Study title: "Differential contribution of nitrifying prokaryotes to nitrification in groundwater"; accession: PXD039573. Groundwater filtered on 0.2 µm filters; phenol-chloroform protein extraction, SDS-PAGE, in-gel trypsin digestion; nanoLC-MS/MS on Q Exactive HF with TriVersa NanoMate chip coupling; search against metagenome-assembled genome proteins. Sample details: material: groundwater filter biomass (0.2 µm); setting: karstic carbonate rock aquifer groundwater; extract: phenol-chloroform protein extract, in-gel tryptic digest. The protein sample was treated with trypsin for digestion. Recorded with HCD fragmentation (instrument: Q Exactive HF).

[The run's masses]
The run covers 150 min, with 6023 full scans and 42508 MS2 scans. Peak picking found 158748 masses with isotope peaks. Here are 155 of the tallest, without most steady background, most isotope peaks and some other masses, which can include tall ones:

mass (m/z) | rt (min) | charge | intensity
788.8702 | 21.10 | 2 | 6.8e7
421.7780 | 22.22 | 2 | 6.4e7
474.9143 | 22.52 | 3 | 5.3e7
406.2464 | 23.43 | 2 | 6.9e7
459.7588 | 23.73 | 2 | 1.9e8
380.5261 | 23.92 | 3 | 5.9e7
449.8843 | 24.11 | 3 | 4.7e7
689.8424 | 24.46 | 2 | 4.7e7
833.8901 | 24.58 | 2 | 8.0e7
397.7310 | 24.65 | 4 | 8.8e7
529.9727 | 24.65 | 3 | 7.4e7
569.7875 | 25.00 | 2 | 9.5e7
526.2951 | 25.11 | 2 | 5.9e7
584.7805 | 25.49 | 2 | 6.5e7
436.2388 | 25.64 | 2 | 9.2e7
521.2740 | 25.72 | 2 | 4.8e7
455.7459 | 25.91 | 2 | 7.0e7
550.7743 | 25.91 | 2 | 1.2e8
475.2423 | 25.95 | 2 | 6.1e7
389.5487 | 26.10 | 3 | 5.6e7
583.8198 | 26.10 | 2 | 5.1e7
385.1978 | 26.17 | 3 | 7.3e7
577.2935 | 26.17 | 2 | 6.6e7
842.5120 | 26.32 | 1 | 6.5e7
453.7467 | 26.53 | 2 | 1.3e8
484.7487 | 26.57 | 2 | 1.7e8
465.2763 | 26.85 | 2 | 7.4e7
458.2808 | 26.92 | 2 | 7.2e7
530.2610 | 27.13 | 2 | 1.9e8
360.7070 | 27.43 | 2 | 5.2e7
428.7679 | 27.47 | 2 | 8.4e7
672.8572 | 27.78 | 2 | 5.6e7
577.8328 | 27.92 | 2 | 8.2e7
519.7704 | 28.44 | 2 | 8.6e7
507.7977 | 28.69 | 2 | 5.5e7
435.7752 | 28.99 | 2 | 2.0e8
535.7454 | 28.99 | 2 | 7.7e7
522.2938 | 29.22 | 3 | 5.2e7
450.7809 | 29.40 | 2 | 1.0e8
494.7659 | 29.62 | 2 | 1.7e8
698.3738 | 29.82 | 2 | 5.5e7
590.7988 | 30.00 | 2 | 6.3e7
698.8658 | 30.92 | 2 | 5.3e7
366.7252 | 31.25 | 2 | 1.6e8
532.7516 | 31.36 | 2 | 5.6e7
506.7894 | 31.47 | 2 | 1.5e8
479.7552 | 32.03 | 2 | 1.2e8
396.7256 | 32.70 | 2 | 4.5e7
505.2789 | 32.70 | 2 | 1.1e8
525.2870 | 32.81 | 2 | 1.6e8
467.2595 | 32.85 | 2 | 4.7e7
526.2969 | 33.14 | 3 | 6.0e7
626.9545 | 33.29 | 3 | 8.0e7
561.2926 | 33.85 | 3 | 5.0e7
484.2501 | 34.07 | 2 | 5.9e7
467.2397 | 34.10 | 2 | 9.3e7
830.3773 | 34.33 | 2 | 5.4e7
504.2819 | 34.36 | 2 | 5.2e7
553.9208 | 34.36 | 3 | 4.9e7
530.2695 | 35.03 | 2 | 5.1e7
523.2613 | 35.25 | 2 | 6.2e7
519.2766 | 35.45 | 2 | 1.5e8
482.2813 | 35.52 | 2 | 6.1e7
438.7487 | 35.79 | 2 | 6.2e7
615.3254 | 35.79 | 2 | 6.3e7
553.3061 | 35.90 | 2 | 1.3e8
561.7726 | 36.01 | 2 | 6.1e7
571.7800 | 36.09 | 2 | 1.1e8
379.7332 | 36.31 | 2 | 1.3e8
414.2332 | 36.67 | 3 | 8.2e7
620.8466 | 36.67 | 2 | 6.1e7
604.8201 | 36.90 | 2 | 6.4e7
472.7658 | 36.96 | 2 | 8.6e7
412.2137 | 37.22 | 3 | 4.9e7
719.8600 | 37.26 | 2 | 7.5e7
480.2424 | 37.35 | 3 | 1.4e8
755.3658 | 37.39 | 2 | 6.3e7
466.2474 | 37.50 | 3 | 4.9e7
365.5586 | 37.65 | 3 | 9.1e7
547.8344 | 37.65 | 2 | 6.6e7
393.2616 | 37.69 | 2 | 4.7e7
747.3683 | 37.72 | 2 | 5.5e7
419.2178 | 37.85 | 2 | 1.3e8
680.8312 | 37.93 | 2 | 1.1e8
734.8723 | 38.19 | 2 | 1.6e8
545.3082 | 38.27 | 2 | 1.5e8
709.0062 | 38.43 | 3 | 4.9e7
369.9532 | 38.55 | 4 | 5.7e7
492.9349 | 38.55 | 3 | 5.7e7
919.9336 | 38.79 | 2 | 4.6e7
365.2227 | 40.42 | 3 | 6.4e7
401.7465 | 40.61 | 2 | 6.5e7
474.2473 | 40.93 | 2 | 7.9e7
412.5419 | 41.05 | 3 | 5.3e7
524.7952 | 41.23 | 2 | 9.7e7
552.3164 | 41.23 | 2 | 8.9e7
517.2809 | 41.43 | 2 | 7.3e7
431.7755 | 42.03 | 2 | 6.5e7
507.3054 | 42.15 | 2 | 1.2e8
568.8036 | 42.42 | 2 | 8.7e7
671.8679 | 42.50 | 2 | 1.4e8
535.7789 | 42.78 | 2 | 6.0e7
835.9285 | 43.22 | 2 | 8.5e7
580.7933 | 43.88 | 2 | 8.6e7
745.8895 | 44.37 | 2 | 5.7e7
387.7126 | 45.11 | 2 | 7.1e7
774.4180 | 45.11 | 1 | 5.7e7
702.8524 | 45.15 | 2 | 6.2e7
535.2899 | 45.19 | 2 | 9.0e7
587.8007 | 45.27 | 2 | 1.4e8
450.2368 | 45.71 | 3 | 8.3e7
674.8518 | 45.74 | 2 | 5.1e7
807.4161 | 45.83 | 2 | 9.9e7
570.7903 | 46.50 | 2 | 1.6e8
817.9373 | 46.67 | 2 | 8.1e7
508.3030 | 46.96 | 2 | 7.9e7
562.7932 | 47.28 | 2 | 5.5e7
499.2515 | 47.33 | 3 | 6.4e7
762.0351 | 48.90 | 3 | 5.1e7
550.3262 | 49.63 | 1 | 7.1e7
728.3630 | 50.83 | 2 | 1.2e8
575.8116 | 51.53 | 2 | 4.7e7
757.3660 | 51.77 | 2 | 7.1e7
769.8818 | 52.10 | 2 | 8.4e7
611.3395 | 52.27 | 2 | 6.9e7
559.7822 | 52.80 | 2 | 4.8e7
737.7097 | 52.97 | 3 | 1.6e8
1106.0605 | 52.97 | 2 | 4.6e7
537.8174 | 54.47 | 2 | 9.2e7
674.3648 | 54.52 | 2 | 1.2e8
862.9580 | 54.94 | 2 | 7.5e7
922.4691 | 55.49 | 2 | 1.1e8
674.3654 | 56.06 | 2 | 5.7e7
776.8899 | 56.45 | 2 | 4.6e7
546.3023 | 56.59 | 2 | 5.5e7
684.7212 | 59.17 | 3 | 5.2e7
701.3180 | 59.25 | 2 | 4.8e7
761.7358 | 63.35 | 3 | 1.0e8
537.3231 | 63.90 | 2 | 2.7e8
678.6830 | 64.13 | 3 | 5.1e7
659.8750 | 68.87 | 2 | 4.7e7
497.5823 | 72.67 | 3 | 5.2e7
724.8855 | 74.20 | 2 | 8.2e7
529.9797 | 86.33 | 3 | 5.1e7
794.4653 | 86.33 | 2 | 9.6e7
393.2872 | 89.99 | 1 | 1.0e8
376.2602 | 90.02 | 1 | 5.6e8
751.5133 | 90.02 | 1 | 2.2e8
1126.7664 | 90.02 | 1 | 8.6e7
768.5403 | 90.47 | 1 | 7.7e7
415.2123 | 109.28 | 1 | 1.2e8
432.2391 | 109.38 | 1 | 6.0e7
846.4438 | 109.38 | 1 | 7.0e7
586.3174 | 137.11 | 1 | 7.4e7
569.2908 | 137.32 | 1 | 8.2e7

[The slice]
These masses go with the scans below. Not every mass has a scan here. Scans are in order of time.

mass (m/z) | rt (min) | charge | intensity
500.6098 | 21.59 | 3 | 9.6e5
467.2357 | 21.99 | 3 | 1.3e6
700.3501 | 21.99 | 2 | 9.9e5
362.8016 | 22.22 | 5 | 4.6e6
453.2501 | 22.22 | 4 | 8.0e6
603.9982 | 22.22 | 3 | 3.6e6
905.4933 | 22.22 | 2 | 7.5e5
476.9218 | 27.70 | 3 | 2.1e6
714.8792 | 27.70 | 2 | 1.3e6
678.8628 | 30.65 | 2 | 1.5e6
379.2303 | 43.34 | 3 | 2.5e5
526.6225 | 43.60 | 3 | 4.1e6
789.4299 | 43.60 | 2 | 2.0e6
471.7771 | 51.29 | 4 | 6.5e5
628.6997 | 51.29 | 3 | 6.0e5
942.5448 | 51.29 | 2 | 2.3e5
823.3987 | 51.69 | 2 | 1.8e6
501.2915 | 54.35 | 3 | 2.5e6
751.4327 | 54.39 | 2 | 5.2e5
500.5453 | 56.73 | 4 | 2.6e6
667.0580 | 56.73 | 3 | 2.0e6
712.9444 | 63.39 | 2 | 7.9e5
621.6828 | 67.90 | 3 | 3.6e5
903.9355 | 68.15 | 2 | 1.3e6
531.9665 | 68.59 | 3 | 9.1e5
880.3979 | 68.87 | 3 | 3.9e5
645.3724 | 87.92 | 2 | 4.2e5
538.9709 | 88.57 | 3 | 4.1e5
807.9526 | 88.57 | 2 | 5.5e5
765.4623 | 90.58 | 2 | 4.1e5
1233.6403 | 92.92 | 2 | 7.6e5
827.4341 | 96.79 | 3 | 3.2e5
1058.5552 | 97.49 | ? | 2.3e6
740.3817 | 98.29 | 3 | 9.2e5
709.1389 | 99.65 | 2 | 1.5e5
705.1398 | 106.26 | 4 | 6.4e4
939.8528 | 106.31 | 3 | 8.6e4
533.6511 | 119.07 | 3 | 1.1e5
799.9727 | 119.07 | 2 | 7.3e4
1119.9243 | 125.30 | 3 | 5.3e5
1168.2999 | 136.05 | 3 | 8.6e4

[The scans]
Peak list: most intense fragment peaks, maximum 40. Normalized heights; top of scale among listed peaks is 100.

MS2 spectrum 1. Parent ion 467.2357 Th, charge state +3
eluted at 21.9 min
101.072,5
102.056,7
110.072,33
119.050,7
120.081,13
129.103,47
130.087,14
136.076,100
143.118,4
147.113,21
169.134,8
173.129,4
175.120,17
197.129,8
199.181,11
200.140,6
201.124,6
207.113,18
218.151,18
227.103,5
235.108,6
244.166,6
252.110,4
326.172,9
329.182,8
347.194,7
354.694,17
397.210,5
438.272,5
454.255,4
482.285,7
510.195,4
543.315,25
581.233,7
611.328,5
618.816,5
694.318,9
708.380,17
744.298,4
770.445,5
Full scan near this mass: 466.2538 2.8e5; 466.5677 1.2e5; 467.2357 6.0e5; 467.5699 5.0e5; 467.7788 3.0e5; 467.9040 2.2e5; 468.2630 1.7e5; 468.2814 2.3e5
Peak identities: 136.076 imm Y | 129.103 y1-H2O | 110.072 imm H | 543.315 y5 | 147.113 y1 | 218.151 y2 | 207.113 a2 | 130.087 y1-NH3 | 326.172 int PVE | 197.129 int PV | 169.134 int PV-CO | 329.182 y3-H2O | 102.056 imm E | 347.194 y3 | 235.108 b2 | 201.124 y2-NH3 | 200.140 y2-H2O | 618.816 y11++ | 397.210 int PVEA | 770.445 y7 | 252.110 int HN | 744.298 b6 | 454.255 y8++ | 510.195 int EEHN
Candidates:
  YAEEHNIPVEAK | 0.99

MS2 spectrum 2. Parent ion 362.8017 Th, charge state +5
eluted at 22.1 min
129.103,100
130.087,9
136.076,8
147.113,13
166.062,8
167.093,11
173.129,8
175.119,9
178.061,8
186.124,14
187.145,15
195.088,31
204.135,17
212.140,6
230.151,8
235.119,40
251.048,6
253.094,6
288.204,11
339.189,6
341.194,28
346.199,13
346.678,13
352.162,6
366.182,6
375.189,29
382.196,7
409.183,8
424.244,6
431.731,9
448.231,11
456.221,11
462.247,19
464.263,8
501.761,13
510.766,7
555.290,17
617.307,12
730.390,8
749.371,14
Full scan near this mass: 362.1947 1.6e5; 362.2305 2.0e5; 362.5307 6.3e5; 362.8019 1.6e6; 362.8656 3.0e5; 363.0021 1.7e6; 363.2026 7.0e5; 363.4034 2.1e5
Peak identities: -
Candidates: not identified

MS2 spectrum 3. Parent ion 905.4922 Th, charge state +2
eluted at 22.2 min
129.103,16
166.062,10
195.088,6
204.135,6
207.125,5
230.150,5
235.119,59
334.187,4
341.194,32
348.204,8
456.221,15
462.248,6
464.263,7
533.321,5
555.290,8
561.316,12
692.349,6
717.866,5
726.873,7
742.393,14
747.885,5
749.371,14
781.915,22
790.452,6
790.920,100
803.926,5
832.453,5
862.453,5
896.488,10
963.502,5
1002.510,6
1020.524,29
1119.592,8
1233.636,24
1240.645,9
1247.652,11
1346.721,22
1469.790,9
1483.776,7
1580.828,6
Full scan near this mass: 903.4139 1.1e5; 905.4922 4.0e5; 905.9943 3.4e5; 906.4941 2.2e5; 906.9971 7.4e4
Peak identities: -
Candidates: unknown

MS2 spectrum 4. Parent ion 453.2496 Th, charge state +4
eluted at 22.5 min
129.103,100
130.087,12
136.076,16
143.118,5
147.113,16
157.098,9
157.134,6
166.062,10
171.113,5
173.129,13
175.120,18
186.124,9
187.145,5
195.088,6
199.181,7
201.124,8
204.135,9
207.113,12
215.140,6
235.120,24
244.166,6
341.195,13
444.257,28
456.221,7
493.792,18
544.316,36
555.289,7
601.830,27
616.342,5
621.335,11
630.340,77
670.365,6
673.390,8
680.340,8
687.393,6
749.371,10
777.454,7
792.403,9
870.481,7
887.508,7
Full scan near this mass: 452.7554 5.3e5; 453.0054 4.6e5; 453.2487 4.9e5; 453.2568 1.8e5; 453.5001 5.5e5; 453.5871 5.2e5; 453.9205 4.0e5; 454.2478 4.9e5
Peak identities: 129.103 y1-H2O | 147.113 y1 | 341.195 y3 | 130.087 y1-NH3 | 749.371 y7 | 204.135 y2 | 186.124 y2-H2O | 555.289 y5 | 456.221 y4 | 244.166 b2 | 171.113 b3++
Candidates:
  TK[Methyl]PHVNVGTIGHVDHGK | 0.85
  anything else | 0.15

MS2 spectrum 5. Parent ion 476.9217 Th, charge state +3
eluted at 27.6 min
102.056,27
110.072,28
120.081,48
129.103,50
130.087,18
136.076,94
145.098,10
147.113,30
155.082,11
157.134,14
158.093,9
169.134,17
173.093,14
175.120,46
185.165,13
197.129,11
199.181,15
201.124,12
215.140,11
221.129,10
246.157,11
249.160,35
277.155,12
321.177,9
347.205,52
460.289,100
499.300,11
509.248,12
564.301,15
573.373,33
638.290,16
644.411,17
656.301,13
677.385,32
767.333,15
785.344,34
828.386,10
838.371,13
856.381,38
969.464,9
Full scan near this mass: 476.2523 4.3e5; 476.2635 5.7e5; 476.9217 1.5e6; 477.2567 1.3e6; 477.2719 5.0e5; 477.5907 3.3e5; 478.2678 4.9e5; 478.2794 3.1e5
Peak identities: 460.289 y4 | 347.205 y3 | 175.120 y1 | 856.381 b8 | 785.344 b7 | 573.373 y5 | 102.056 a1 | 644.411 y6 | 638.290 b6-H2O | 767.333 b7-H2O | 173.093 int TA | 656.301 b6 | 838.371 b8-H2O | 509.248 b5-H2O | 197.129 int LT-H2O | 246.157 y2 | 215.140 int LT | 155.082 int TA-H2O | 145.098 int TA-CO | 828.386 a8 | 158.093 y1-NH3 | 969.464 b9
Candidates:
  EGRPSEEAILTAR | 0.99

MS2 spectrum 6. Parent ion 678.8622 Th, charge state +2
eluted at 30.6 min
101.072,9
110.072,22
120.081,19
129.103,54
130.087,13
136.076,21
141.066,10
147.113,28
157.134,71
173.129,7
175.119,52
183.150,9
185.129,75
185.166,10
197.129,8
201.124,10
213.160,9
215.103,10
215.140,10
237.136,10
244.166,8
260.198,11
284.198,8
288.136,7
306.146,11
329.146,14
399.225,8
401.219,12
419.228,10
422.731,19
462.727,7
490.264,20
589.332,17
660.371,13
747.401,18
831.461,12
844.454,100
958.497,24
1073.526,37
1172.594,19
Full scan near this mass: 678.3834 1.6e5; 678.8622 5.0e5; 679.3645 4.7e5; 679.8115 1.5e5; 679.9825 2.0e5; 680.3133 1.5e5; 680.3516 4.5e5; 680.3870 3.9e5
Peak identities: -
Candidates: not identified

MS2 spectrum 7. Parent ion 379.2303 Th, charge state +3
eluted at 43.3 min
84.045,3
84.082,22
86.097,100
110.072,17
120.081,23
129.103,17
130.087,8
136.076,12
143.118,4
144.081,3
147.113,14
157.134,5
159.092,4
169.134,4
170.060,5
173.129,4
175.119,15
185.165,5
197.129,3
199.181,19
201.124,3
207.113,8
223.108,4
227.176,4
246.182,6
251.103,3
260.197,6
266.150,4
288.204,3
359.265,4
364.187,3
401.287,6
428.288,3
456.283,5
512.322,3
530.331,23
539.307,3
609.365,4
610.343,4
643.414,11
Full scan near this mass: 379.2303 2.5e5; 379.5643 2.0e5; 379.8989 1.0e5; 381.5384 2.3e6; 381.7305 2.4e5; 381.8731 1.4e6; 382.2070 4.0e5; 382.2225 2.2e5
Peak identities: 86.097 imm L/I | 84.082 imm K-NH3 | 129.103 y1-H2O | 147.113 y1 | 136.076 imm Y | 130.087 y1-NH3 | 246.182 y2 | 456.283 b4 | 359.265 y3 | 609.365 y5 | 364.187 int SYL | 428.288 a4
Candidates:
  KVDIASYLVK | 0.98

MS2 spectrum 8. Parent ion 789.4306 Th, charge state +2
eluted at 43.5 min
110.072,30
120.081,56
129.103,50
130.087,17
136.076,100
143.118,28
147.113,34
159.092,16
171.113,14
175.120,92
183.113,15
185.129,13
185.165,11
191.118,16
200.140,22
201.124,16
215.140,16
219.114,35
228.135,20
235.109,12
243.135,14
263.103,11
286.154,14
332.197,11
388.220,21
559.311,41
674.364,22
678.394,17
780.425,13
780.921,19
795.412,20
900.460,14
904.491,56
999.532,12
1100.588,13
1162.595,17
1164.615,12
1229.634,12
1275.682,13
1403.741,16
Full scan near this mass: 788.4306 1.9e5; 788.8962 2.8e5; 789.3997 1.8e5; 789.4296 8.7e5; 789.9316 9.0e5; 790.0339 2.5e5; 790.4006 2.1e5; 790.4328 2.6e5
Peak identities: 136.076 imm Y | 175.120 y1 | 904.491 y7 | 120.081 imm F | 559.311 y9++ | 219.114 b2 | 674.364 b6 | 780.921 parent-NH3++ | 678.394 y5 | 1162.595 b10 | 191.118 a2 | 215.140 int LE-CO | 1403.741 b12 | 900.460 b8 | 243.135 int LE | 286.154 y2-NH3 | 780.425 parent-H2O++ | 1100.588 y9-NH3 | 1275.682 b11 | 185.129 int AL | 1229.634 y10-NH3 | 999.532 b9 | 332.197 b3
Candidates:
  FALEGRPEVYIQR | 0.99

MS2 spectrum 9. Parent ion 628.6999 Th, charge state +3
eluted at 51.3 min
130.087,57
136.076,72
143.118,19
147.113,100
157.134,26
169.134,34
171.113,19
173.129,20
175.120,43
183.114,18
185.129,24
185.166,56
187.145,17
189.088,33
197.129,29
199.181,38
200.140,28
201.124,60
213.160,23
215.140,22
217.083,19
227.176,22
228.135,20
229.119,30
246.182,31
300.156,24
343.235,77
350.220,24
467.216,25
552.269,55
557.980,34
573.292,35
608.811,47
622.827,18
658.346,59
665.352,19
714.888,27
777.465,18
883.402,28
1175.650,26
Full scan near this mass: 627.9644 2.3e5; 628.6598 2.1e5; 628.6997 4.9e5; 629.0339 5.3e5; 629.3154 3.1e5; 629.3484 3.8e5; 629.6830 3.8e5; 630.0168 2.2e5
Peak identities: 147.113 y1 | 343.235 y3 | 658.346 b12++ | 130.087 y1-NH3 | 185.166 a2 | 573.292 b10++ | 557.980 y15+++ | 246.182 y2 | 714.888 b13++ | 350.220 b3 | 213.160 b2 | 622.827 b11++
Candidates:
  VLHEEVFGPHVAIIPVK | 0.99

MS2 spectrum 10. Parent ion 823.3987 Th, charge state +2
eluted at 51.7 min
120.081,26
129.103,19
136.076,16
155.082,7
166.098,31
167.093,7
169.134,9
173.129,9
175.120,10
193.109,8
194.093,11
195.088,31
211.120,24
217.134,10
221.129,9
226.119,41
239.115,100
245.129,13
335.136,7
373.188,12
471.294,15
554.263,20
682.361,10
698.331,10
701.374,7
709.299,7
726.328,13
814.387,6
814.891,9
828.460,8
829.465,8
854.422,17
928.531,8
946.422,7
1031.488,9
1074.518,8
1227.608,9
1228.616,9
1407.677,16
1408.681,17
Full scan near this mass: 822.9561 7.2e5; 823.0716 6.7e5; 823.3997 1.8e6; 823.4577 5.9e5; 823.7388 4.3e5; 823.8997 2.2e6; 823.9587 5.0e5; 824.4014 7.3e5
Peak identities: 239.115 b2 | 226.119 int PQ | 120.081 imm F | 211.120 a2 | 554.263 y4 | 1408.681 y11 13C | 1407.677 y11 | 136.076 imm Y | 726.328 b6-H2O | 245.129 int PF | 373.188 int PQF | 217.134 int PF-CO | 682.361 y5 | 814.891 parent-NH3++ | 1074.518 b9-H2O | 335.136 int NGY | 946.422 b8-H2O | 814.387 parent-H2O++
Candidates:
  HTPFFNGYKPQFY | 0.75
  anything else | 0.25

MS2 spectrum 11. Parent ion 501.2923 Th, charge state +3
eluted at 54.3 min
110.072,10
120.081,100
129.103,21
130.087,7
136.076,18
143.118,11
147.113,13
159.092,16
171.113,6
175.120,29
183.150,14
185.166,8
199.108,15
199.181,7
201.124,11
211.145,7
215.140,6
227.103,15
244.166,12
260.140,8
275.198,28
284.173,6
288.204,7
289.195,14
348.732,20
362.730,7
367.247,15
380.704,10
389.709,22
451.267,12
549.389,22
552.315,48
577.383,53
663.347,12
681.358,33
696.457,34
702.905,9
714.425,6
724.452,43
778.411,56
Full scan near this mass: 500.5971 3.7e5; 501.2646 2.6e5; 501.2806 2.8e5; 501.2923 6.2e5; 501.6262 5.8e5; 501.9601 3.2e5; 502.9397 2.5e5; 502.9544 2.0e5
Peak identities: 120.081 imm F | 778.411 y6 | 577.383 b5 | 552.315 y4 | 724.452 b6 | 696.457 a6 | 681.358 y5 | 175.120 y1 | 389.709 y6++ | 549.389 a5 | 136.076 imm Y | 367.247 b3 | 227.103 int PE | 199.108 int PE-CO | 183.150 a2 | 289.195 b5++ | 663.347 y5-H2O | 451.267 y3 | 380.704 y6-H2O++ | 702.905 y11++ | 288.204 y2 | 362.730 b6++ | 211.145 b2
Candidates:
  PIRPLFPETYLR | 0.99

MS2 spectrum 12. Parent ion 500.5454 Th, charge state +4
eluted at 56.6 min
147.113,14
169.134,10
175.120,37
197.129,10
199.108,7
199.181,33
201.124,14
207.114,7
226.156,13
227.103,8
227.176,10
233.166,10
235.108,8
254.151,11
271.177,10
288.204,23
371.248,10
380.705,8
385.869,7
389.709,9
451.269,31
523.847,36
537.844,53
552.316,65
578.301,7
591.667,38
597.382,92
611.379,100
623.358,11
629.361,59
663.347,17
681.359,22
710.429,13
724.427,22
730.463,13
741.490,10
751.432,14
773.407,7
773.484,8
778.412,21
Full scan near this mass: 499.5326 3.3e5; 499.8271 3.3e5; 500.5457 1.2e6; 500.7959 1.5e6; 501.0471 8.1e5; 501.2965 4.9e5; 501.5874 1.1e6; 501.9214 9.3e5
Relative to scan 11, this peptide measures about 497.30 Da heavier. Shared peaks include scan 11's y1, y2, y3, y4, y5, y6 and y6++. Shifted by that mass, divided by the ion's charge: that scan's b5++ to 537.844 (b9++ here), b6++ to 611.379 (b10++ here).
Peak identities: 611.379 b10++ | 552.316 y4 | 629.361 y15+++ | 537.844 b9++ | 591.667 y14+++ | 175.120 y1 | 199.181 a2 | 451.269 y3 | 288.204 y2 | 681.359 y5 | 724.427 b12++ | 778.412 y6 | 663.347 y5-H2O | 751.432 y12++ | 271.177 y2-NH3 | 227.176 b2 | 389.709 y6++ | 380.705 y6-H2O++ | 227.103 int PE | 199.108 int PE-CO
Candidates:
  LIDRPIRPLFPETYLR | 0.99

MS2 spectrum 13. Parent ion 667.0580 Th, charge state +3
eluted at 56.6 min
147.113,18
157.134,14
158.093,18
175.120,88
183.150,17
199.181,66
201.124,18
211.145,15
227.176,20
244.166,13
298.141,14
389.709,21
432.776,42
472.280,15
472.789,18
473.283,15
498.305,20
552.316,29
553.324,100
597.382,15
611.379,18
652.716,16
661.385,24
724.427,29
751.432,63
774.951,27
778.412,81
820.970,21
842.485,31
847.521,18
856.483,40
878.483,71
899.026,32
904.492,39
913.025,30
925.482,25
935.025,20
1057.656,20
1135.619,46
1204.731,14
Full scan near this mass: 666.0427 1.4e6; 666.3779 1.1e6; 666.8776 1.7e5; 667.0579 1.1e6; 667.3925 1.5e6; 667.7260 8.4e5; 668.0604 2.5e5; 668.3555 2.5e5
Same neutral mass as scan 12, at another charge and at about the same time. Recurring here: that scan's b2, b10++, b12++, y1, y4, y6, y6++ and y12++.
Peak identities: 553.324 y13+++ | 175.120 y1 | 778.412 y6 | 878.483 y14-NH3++ | 199.181 a2 | 751.432 y12++ | 1135.619 y9 | 432.776 b7++ | 856.483 b14++ | 913.025 b15++ | 552.316 y4 | 724.427 b12++ | 774.951 b13++ | 925.482 y7 | 661.385 parent-NH3+++ | 389.709 y6++ | 820.970 y13-NH3++ | 498.305 b4 | 935.025 y15-NH3++ | 227.176 b2 | 1057.656 b9-NH3 | 611.379 b10++ | 472.789 b8-NH3++ | 847.521 b7-NH3 | 158.093 y1-NH3 | 183.150 int PI-CO | 211.145 int PI | 1204.731 b10-NH3
Candidates:
  LIDRPIRPLFPETYLR | 0.99

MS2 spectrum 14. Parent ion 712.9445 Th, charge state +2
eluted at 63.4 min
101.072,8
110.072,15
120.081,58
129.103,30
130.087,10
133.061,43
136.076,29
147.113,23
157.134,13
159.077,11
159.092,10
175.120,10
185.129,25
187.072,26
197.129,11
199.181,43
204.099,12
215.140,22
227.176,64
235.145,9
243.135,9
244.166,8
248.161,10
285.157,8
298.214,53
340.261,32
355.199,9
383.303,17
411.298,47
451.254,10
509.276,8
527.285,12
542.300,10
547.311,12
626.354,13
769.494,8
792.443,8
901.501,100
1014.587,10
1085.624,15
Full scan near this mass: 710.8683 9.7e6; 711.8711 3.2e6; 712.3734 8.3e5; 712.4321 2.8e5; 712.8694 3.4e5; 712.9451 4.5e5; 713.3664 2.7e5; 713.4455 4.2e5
Peak identities: 901.501 y9 | 227.176 b2 | 298.214 int LIA | 411.298 b4 | 199.181 a2 | 340.261 b3 | 129.103 y1-H2O | 185.129 int IA | 147.113 y1 | 215.140 int IT | 383.303 a4 | 1085.624 y11 | 157.134 int IA-CO | 527.285 int PSGITA | 547.311 y5 | 197.129 int IT-H2O | 451.254 y9++ | 130.087 y1-NH3 | 1014.587 y10 | 355.199 int IPSG
Candidates:
  ILIAIPSGITAVEK | 0.90

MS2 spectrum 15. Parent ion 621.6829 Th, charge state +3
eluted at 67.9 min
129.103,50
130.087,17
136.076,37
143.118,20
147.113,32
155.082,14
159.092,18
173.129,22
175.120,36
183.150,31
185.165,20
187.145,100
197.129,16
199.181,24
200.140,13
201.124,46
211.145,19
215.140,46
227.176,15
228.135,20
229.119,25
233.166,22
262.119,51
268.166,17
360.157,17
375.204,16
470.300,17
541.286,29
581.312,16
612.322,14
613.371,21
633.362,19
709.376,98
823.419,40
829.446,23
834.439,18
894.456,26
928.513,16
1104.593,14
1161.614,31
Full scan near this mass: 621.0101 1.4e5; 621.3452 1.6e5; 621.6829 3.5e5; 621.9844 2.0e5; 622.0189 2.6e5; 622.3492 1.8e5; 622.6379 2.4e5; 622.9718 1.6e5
Peak identities: 187.145 a2 | 709.376 y7 | 262.119 int FN | 215.140 b2 | 823.419 y8 | 175.120 y1 | 183.150 int PL-CO | 1161.614 y12 | 541.286 y5 | 894.456 y9 | 199.181 int II-CO | 228.135 int NI | 211.145 int PL | 268.166 int IGP | 197.129 b2-H2O | 581.312 y12++ | 375.204 int IFN | 227.176 int II | 155.082 int GP | 612.322 y6 | 1104.593 y11 | 200.140 int NI-CO
Candidates:
  TIFNIIGPLANPAGATHR | 0.99

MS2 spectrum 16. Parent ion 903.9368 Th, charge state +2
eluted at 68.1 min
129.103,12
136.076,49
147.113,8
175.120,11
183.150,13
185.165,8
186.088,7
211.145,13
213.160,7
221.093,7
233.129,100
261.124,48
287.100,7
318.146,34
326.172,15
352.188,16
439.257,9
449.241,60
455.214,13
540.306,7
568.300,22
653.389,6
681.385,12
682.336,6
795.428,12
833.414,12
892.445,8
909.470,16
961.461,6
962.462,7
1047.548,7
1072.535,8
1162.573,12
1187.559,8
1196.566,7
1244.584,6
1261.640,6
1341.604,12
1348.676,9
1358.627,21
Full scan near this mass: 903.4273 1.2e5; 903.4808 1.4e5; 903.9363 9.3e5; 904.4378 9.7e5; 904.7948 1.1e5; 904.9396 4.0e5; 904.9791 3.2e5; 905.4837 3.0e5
Peak identities: 233.129 int PY-CO | 449.241 y4 | 136.076 imm Y | 261.124 int PY | 318.146 int PYG | 568.300 b5 | 1358.627 b12 | 909.470 b8 | 352.188 y3 | 326.172 int PLD | 183.150 a2 | 211.145 b2 | 455.214 int PLDE | 681.385 b6 | 1341.604 b12-NH3 | 795.428 b7 | 439.257 b4 | 1072.535 b9 | 1187.559 b10 | 892.445 b8-NH3 | 221.093 int YG | 540.306 a5 | 287.100 int DGN | 653.389 a6 | 1244.584 b11
Candidates:
  LPLDELNNYDGNPYGL | 0.98

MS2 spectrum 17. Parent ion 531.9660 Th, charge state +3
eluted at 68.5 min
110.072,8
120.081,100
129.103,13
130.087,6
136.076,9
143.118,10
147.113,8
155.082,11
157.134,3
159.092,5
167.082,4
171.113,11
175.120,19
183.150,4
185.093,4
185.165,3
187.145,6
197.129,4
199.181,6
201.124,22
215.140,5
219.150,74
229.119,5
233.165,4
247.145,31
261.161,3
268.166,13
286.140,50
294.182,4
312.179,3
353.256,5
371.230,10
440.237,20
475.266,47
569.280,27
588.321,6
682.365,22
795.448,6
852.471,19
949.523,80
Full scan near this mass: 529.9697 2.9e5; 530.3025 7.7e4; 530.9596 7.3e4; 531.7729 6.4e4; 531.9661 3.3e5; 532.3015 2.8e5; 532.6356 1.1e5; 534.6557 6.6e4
Peak identities: 120.081 imm F | 949.523 y9 | 219.150 a2 | 286.140 int VAD | 475.266 y9++ | 247.145 b2 | 569.280 y5 | 682.365 y6 | 201.124 int DI-CO | 440.237 y4 | 175.120 y1 | 852.471 y8 | 268.166 int IPG | 171.113 int VA | 155.082 int PG | 143.118 int VA-CO | 110.072 imm H | 795.448 y7 | 229.119 int DI | 312.179 y2
Candidates:
  FVVADIPGLIEGAHR | 0.99

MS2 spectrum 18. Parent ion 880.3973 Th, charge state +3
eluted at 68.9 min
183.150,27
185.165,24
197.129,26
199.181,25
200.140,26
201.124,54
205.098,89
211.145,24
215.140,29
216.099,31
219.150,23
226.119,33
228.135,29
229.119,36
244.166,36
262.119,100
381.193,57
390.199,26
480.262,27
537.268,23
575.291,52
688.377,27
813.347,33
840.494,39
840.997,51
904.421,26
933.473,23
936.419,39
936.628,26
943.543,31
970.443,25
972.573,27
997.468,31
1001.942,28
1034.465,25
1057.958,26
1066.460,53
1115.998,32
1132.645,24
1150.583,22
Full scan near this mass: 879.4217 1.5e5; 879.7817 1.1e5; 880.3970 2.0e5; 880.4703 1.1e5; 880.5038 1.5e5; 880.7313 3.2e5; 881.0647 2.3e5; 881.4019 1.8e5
Peak identities: 262.119 b3 | 205.098 b2 | 1066.460 y18++ | 936.419 y16++ | 813.347 y6 | 1115.998 y19++ | 997.468 y8 | 1001.942 y17++ | 904.421 y16-CH4SO++ | 1057.958 y18-NH3++ | 390.199 y3 | 1034.465 y18-CH4SO++ | 537.268 y4 | 933.473 y8-CH4SO
Candidates:
  GFGFVEMSSEEEANKAIEM[Oxidation]FNEK | 0.90

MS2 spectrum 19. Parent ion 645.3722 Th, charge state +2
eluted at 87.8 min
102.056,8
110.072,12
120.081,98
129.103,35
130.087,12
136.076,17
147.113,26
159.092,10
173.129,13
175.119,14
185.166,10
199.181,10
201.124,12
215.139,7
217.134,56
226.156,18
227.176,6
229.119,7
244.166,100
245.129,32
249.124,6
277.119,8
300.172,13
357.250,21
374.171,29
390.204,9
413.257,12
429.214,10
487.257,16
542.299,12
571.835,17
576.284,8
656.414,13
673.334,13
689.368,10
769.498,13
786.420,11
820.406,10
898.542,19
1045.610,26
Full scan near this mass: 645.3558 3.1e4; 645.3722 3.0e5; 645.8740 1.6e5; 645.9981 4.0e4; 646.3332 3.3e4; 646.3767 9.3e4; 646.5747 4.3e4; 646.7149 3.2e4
Peak identities: 244.166 y2 | 120.081 imm F | 217.134 a2 | 129.103 y1-H2O | 245.129 b2 | 374.171 int PFE | 147.113 y1 | 1045.610 y8 | 357.250 y3 | 898.542 y7 | 226.156 y2-H2O | 571.835 y9++ | 487.257 int PFEI | 769.498 y6 | 656.414 y5 | 300.172 int IW | 673.334 int PFEIW | 413.257 int IWI | 542.299 int EIWI | 130.087 y1-NH3 | 786.420 int PFEIWI | 820.406 b6 | 199.181 int IL-CO | 159.092 imm W | 429.214 int EIW | 390.204 int FEI | 277.119 int FE | 102.056 imm E | 576.284 int FEIW | 249.124 int FE-CO | 227.176 int IL
Candidates:
  FPFEIWILPK | 0.99

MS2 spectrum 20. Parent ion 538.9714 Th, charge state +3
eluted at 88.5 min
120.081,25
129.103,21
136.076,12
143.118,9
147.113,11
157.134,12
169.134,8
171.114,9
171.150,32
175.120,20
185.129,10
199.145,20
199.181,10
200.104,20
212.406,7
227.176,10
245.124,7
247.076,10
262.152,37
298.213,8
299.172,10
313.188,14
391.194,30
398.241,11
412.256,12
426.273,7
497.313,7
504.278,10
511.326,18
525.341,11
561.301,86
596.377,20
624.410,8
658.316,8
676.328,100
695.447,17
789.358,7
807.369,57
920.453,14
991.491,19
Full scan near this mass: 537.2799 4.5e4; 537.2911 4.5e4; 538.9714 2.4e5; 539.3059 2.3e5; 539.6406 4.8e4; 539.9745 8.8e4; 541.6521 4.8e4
Peak identities: -
Candidates: no peptide assigned

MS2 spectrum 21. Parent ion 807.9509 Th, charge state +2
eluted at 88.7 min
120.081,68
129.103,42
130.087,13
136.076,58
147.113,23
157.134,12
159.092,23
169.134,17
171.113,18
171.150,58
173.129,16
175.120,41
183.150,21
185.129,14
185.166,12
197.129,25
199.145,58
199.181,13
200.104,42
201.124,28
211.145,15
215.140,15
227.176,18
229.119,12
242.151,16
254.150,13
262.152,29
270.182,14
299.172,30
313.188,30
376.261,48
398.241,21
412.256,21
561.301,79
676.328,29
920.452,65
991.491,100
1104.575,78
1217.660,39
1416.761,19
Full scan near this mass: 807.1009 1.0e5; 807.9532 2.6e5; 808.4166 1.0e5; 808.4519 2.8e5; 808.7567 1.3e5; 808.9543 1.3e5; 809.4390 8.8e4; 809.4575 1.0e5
Peak identities: -
Candidates: no peptide assigned

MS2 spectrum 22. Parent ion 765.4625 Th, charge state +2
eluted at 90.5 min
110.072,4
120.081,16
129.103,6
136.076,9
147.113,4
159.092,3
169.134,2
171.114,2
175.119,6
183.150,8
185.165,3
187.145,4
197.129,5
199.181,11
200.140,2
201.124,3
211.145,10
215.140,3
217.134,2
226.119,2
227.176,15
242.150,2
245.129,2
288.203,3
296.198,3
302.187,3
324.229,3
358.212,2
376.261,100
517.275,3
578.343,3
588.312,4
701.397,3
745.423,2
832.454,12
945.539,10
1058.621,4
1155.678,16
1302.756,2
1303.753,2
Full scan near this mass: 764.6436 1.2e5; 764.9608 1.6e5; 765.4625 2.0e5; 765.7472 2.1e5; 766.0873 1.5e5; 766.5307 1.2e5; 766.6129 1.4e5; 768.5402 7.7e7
Peak identities: 120.081 imm F | 1155.678 y10 | 227.176 b2 | 832.454 y7 | 199.181 a2 | 945.539 y8 | 175.119 y1 | 1058.621 y9 | 578.343 y10++ | 288.203 y2 | 324.229 int PLI | 745.423 y6 | 358.212 int LFP | 1302.756 y11 | 1303.753 y11 13C
Candidates:
  ILFPLISSLQELR with an M+1 precursor | 0.99

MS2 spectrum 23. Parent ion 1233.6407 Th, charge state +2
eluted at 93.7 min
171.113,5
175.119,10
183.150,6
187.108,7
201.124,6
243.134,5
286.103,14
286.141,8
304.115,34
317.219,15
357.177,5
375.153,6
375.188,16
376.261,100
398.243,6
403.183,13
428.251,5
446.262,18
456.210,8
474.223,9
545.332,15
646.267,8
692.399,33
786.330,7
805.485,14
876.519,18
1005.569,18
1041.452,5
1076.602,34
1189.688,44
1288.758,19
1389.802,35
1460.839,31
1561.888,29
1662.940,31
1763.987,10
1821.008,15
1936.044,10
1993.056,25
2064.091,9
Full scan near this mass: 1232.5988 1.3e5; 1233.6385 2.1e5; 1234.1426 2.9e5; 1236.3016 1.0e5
Peak identities: 1189.688 y11 | 1389.802 y13 | 1076.602 y10 | 304.115 b3 | 692.399 y6 | 1460.839 y14 | 1662.940 y16 | 1561.888 y15 | 1993.056 y20 | 1288.758 y12 | 876.519 y8 | 446.262 y4 | 1005.569 y9 | 375.188 a4 | 317.219 y3 | 1821.008 y18 | 545.332 y5 | 805.485 y7 | 286.103 b3-H2O | 403.183 b4 | 1936.044 y19 | 1763.987 y17 | 2064.091 y21 | 474.223 b5 | 646.267 b7 | 456.210 b5-H2O | 286.141 int DVA | 786.330 b9-H2O | 201.124 int TV | 375.153 int DGTT | 171.113 int VA | 428.251 y4-H2O
Candidates:
  TSDVAGDGTTTATVLAEAIFVEGLK | 0.99

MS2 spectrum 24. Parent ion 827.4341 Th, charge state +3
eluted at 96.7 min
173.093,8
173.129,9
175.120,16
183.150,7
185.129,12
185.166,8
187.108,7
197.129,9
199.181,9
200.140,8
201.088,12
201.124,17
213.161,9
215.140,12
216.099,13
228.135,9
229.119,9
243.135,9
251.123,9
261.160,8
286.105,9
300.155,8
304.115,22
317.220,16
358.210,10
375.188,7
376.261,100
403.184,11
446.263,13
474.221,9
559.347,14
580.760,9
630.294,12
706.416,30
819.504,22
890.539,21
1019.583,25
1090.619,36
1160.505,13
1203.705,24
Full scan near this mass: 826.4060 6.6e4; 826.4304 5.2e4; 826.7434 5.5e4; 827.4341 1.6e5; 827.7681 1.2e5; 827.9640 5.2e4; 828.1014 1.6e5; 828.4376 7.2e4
Peak identities: -
Candidates: no confident match

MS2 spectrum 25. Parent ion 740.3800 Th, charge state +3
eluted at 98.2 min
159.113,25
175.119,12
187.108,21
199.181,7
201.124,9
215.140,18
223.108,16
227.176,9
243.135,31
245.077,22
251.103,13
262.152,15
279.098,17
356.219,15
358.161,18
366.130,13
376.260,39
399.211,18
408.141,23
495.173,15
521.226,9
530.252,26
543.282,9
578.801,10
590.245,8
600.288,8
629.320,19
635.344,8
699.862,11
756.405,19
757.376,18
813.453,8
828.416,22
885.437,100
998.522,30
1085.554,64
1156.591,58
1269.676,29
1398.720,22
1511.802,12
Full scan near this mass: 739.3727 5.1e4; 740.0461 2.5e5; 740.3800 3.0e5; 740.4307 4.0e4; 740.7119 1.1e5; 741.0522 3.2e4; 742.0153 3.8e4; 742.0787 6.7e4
Peak identities: 885.437 y8 | 1085.554 y10 | 1156.591 y11 | 243.135 int EI | 998.522 y9 | 1269.676 y12 | 530.252 y4 | 159.113 a2 | 408.141 int YDE | 1398.720 y13 | 828.416 y7 | 245.077 int DE | 187.108 b2 | 629.320 y5 | 756.405 y14++ | 399.211 y3 | 757.376 y6 | 215.140 int EI-CO | 358.161 int DEI | 279.098 int YD | 223.108 int SY-CO | 262.152 y2 | 495.173 int SYDE | 356.219 int EIL | 251.103 int SY | 366.130 int SYD | 1511.802 y14 | 175.119 y1 | 699.862 y13++ | 578.801 y11++ | 227.176 int IL | 201.124 int SL | 543.282 y10++ | 521.226 int YDEI | 635.344 y12++ | 199.181 int IL-CO
Candidates:
  VSYDEILELASLGAQVMHSR with an M+1 precursor | 0.99

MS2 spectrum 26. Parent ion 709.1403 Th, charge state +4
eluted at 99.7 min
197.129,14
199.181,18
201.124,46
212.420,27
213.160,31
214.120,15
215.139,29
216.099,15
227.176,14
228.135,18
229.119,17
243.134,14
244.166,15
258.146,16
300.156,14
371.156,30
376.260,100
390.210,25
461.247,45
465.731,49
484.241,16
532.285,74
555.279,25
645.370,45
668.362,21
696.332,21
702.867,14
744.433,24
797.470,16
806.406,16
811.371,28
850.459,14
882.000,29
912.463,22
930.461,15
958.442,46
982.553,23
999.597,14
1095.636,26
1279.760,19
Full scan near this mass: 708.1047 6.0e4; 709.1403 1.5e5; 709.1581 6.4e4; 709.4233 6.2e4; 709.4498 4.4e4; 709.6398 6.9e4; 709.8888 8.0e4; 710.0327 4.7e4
Peak identities: 532.285 y5 | 461.247 y4 | 645.370 y6 | 213.160 b2 | 390.210 y3 | 744.433 y7 | 930.461 b17-NH3++ | 300.156 int GIE
Candidates:
  VIGQFLTEM[Oxidation]DGIEELKGVLVLAATNR with an M+1 precursor | 0.60
  anything else | 0.40

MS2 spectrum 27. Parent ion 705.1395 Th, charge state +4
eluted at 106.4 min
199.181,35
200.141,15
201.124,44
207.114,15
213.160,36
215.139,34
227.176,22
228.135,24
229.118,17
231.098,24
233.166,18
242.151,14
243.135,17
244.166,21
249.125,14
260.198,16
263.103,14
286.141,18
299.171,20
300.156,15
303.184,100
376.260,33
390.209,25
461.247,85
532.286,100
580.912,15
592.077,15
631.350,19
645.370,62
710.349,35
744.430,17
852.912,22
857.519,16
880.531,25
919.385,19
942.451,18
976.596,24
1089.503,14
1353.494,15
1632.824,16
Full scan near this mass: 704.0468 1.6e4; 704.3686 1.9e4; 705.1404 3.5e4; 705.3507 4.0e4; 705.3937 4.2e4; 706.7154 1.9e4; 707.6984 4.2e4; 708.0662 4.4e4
Peak identities: 532.286 y5 | 461.247 y4 | 645.370 y6 | 213.160 b2 | 390.209 y3 | 299.171 int IGQ | 286.141 int DGI | 744.430 y7 | 857.519 y8 | 300.156 int GIE
Candidates:
  VIGQFLTEMDGIEELKGVLVLAATNR with an M+1 precursor | 0.90

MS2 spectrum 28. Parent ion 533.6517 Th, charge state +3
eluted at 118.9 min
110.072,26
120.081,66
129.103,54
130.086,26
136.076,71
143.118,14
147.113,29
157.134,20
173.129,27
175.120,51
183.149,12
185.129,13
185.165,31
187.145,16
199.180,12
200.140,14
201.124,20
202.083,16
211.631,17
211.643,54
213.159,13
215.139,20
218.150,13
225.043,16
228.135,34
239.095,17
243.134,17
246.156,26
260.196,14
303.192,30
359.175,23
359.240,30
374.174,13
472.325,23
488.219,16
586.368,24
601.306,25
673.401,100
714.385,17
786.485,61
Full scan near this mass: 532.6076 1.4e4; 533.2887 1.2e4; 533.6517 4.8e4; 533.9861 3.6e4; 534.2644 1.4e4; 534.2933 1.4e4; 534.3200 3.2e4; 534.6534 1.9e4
Peak identities: 673.401 y6 | 786.485 y7 | 175.120 y1 | 228.135 b2 | 359.240 y3 | 246.156 y2 | 601.306 b5 | 586.368 y5 | 472.325 y4 | 359.175 b3 | 714.385 b6 | 488.219 int NMLE | 200.140 a2 | 374.174 int MLE
Candidates:
  LNMLEIVISNLIAR | 0.99

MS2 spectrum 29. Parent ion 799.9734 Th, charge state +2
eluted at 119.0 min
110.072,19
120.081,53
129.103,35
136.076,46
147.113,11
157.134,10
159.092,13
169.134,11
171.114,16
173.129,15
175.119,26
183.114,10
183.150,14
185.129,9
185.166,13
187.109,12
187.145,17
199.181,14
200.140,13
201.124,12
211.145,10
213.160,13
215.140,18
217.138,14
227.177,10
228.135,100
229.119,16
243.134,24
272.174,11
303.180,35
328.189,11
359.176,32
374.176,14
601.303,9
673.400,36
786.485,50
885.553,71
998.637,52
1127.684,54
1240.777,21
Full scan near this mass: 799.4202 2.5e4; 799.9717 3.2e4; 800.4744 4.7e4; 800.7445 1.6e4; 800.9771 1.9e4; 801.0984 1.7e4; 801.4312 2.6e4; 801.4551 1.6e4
Same neutral mass as scan 28, at another charge and at about the same time. Recurring here: scan 28's b2, b3, b5, y1, y6 and y7.
Peak identities: 228.135 b2 | 885.553 y8 | 1127.684 y10 | 998.637 y9 | 786.485 y7 | 673.400 y6 | 359.176 b3 | 175.119 y1 | 243.134 int LE | 1240.777 y11 | 215.140 int LE-CO | 173.129 int IS-CO | 199.181 int LI-CO | 374.176 int MLE | 200.140 a2 | 213.160 int IV | 185.166 int IV-CO | 201.124 int IS | 183.114 int IS-H2O | 157.134 int IA-CO | 227.177 int LI | 601.303 b5 | 185.129 int IA
Candidates:
  LNMLEIVISNLIAR | 0.99

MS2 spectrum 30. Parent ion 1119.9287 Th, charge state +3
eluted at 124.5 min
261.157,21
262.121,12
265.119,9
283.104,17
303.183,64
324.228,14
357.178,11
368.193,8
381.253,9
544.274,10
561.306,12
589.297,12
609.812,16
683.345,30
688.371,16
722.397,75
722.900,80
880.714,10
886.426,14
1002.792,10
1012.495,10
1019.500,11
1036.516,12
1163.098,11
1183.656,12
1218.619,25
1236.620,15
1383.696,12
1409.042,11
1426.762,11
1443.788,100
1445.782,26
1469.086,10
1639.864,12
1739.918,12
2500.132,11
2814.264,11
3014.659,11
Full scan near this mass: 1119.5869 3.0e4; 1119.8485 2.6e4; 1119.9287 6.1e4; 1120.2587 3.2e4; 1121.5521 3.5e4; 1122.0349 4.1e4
Peak identities: -
Candidates: no peptide assigned

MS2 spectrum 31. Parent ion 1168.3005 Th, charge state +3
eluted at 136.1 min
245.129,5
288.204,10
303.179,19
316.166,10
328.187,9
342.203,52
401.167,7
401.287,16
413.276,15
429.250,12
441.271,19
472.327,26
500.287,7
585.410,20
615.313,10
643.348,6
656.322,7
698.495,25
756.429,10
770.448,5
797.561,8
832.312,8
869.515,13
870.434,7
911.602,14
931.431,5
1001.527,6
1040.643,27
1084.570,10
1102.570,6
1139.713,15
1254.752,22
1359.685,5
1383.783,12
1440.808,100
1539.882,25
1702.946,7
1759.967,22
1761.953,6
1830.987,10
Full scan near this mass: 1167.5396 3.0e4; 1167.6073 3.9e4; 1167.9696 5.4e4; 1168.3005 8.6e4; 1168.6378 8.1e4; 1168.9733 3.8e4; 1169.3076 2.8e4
Peak identities: 1440.808 y13 | 342.203 b3 | 1040.643 y9 | 472.327 y4 | 1539.882 y14 | 698.495 y6 | 1759.967 y16 | 1254.752 y11 | 585.410 y5 | 441.271 b4 | 401.287 y3 | 413.276 a4 | 1139.713 y10 | 911.602 y8 | 869.515 b8 | 429.250 int PFAI | 1383.783 y12 | 288.204 y2 | 756.429 b7 | 316.166 int PFA | 615.313 int PFAIAD | 1830.987 y17 | 328.187 int LDV | 797.561 y7 | 401.167 int VGED | 1702.946 y15 | 500.287 int PFAIA | 770.448 y14++ | 245.129 int PF
Candidates:
  ILDVPFAIADATTLTEAGYVGEDVENVLLALLR with an M+1 precursor | 0.99

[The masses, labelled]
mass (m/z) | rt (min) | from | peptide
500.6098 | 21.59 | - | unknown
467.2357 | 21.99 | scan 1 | YAEEHNIPVEAK
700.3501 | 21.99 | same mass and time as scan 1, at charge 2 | YAEEHNIPVEAK
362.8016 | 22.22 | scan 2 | unknown
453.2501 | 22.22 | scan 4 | TK[Methyl]PHVNVGTIGHVDHGK
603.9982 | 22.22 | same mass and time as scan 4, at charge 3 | TK[Methyl]PHVNVGTIGHVDHGK
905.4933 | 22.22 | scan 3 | unknown
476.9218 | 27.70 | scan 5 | EGRPSEEAILTAR
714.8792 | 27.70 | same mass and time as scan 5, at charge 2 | EGRPSEEAILTAR
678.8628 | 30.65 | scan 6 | unknown
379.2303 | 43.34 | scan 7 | KVDIASYLVK
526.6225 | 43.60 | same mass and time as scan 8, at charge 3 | FALEGRPEVYIQR
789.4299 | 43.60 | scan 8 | FALEGRPEVYIQR
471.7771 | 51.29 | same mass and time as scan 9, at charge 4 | VLHEEVFGPHVAIIPVK
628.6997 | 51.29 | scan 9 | VLHEEVFGPHVAIIPVK
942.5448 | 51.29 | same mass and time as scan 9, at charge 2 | VLHEEVFGPHVAIIPVK
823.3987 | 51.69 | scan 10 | HTPFFNGYKPQFY (uncertain)
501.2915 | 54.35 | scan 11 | PIRPLFPETYLR
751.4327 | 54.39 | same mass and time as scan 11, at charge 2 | PIRPLFPETYLR
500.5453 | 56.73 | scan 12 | LIDRPIRPLFPETYLR
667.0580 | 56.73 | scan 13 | LIDRPIRPLFPETYLR
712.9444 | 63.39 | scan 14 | ILIAIPSGITAVEK
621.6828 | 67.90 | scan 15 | TIFNIIGPLANPAGATHR
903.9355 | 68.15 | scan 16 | LPLDELNNYDGNPYGL
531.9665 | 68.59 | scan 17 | FVVADIPGLIEGAHR
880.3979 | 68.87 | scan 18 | GFGFVEMSSEEEANKAIEM[Oxidation]FNEK
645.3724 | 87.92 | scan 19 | FPFEIWILPK
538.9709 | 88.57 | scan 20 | unknown
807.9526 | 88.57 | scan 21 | unknown
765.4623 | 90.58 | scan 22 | ILFPLISSLQELR with an M+1 precursor
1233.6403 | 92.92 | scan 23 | TSDVAGDGTTTATVLAEAIFVEGLK
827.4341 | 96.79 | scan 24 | unknown
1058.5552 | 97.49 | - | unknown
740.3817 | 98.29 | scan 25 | VSYDEILELASLGAQVMHSR with an M+1 precursor
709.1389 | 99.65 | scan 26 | VIGQFLTEM[Oxidation]DGIEELKGVLVLAATNR with an M+1 precursor (uncertain)
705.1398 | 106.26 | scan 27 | VIGQFLTEMDGIEELKGVLVLAATNR with an M+1 precursor
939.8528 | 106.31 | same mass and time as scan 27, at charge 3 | VIGQFLTEMDGIEELKGVLVLAATNR with an M+1 precursor
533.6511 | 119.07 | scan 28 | LNMLEIVISNLIAR
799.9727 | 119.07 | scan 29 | LNMLEIVISNLIAR
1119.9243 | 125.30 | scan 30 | unknown
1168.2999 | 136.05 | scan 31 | ILDVPFAIADATTLTEAGYVGEDVENVLLALLR with an M+1 precursor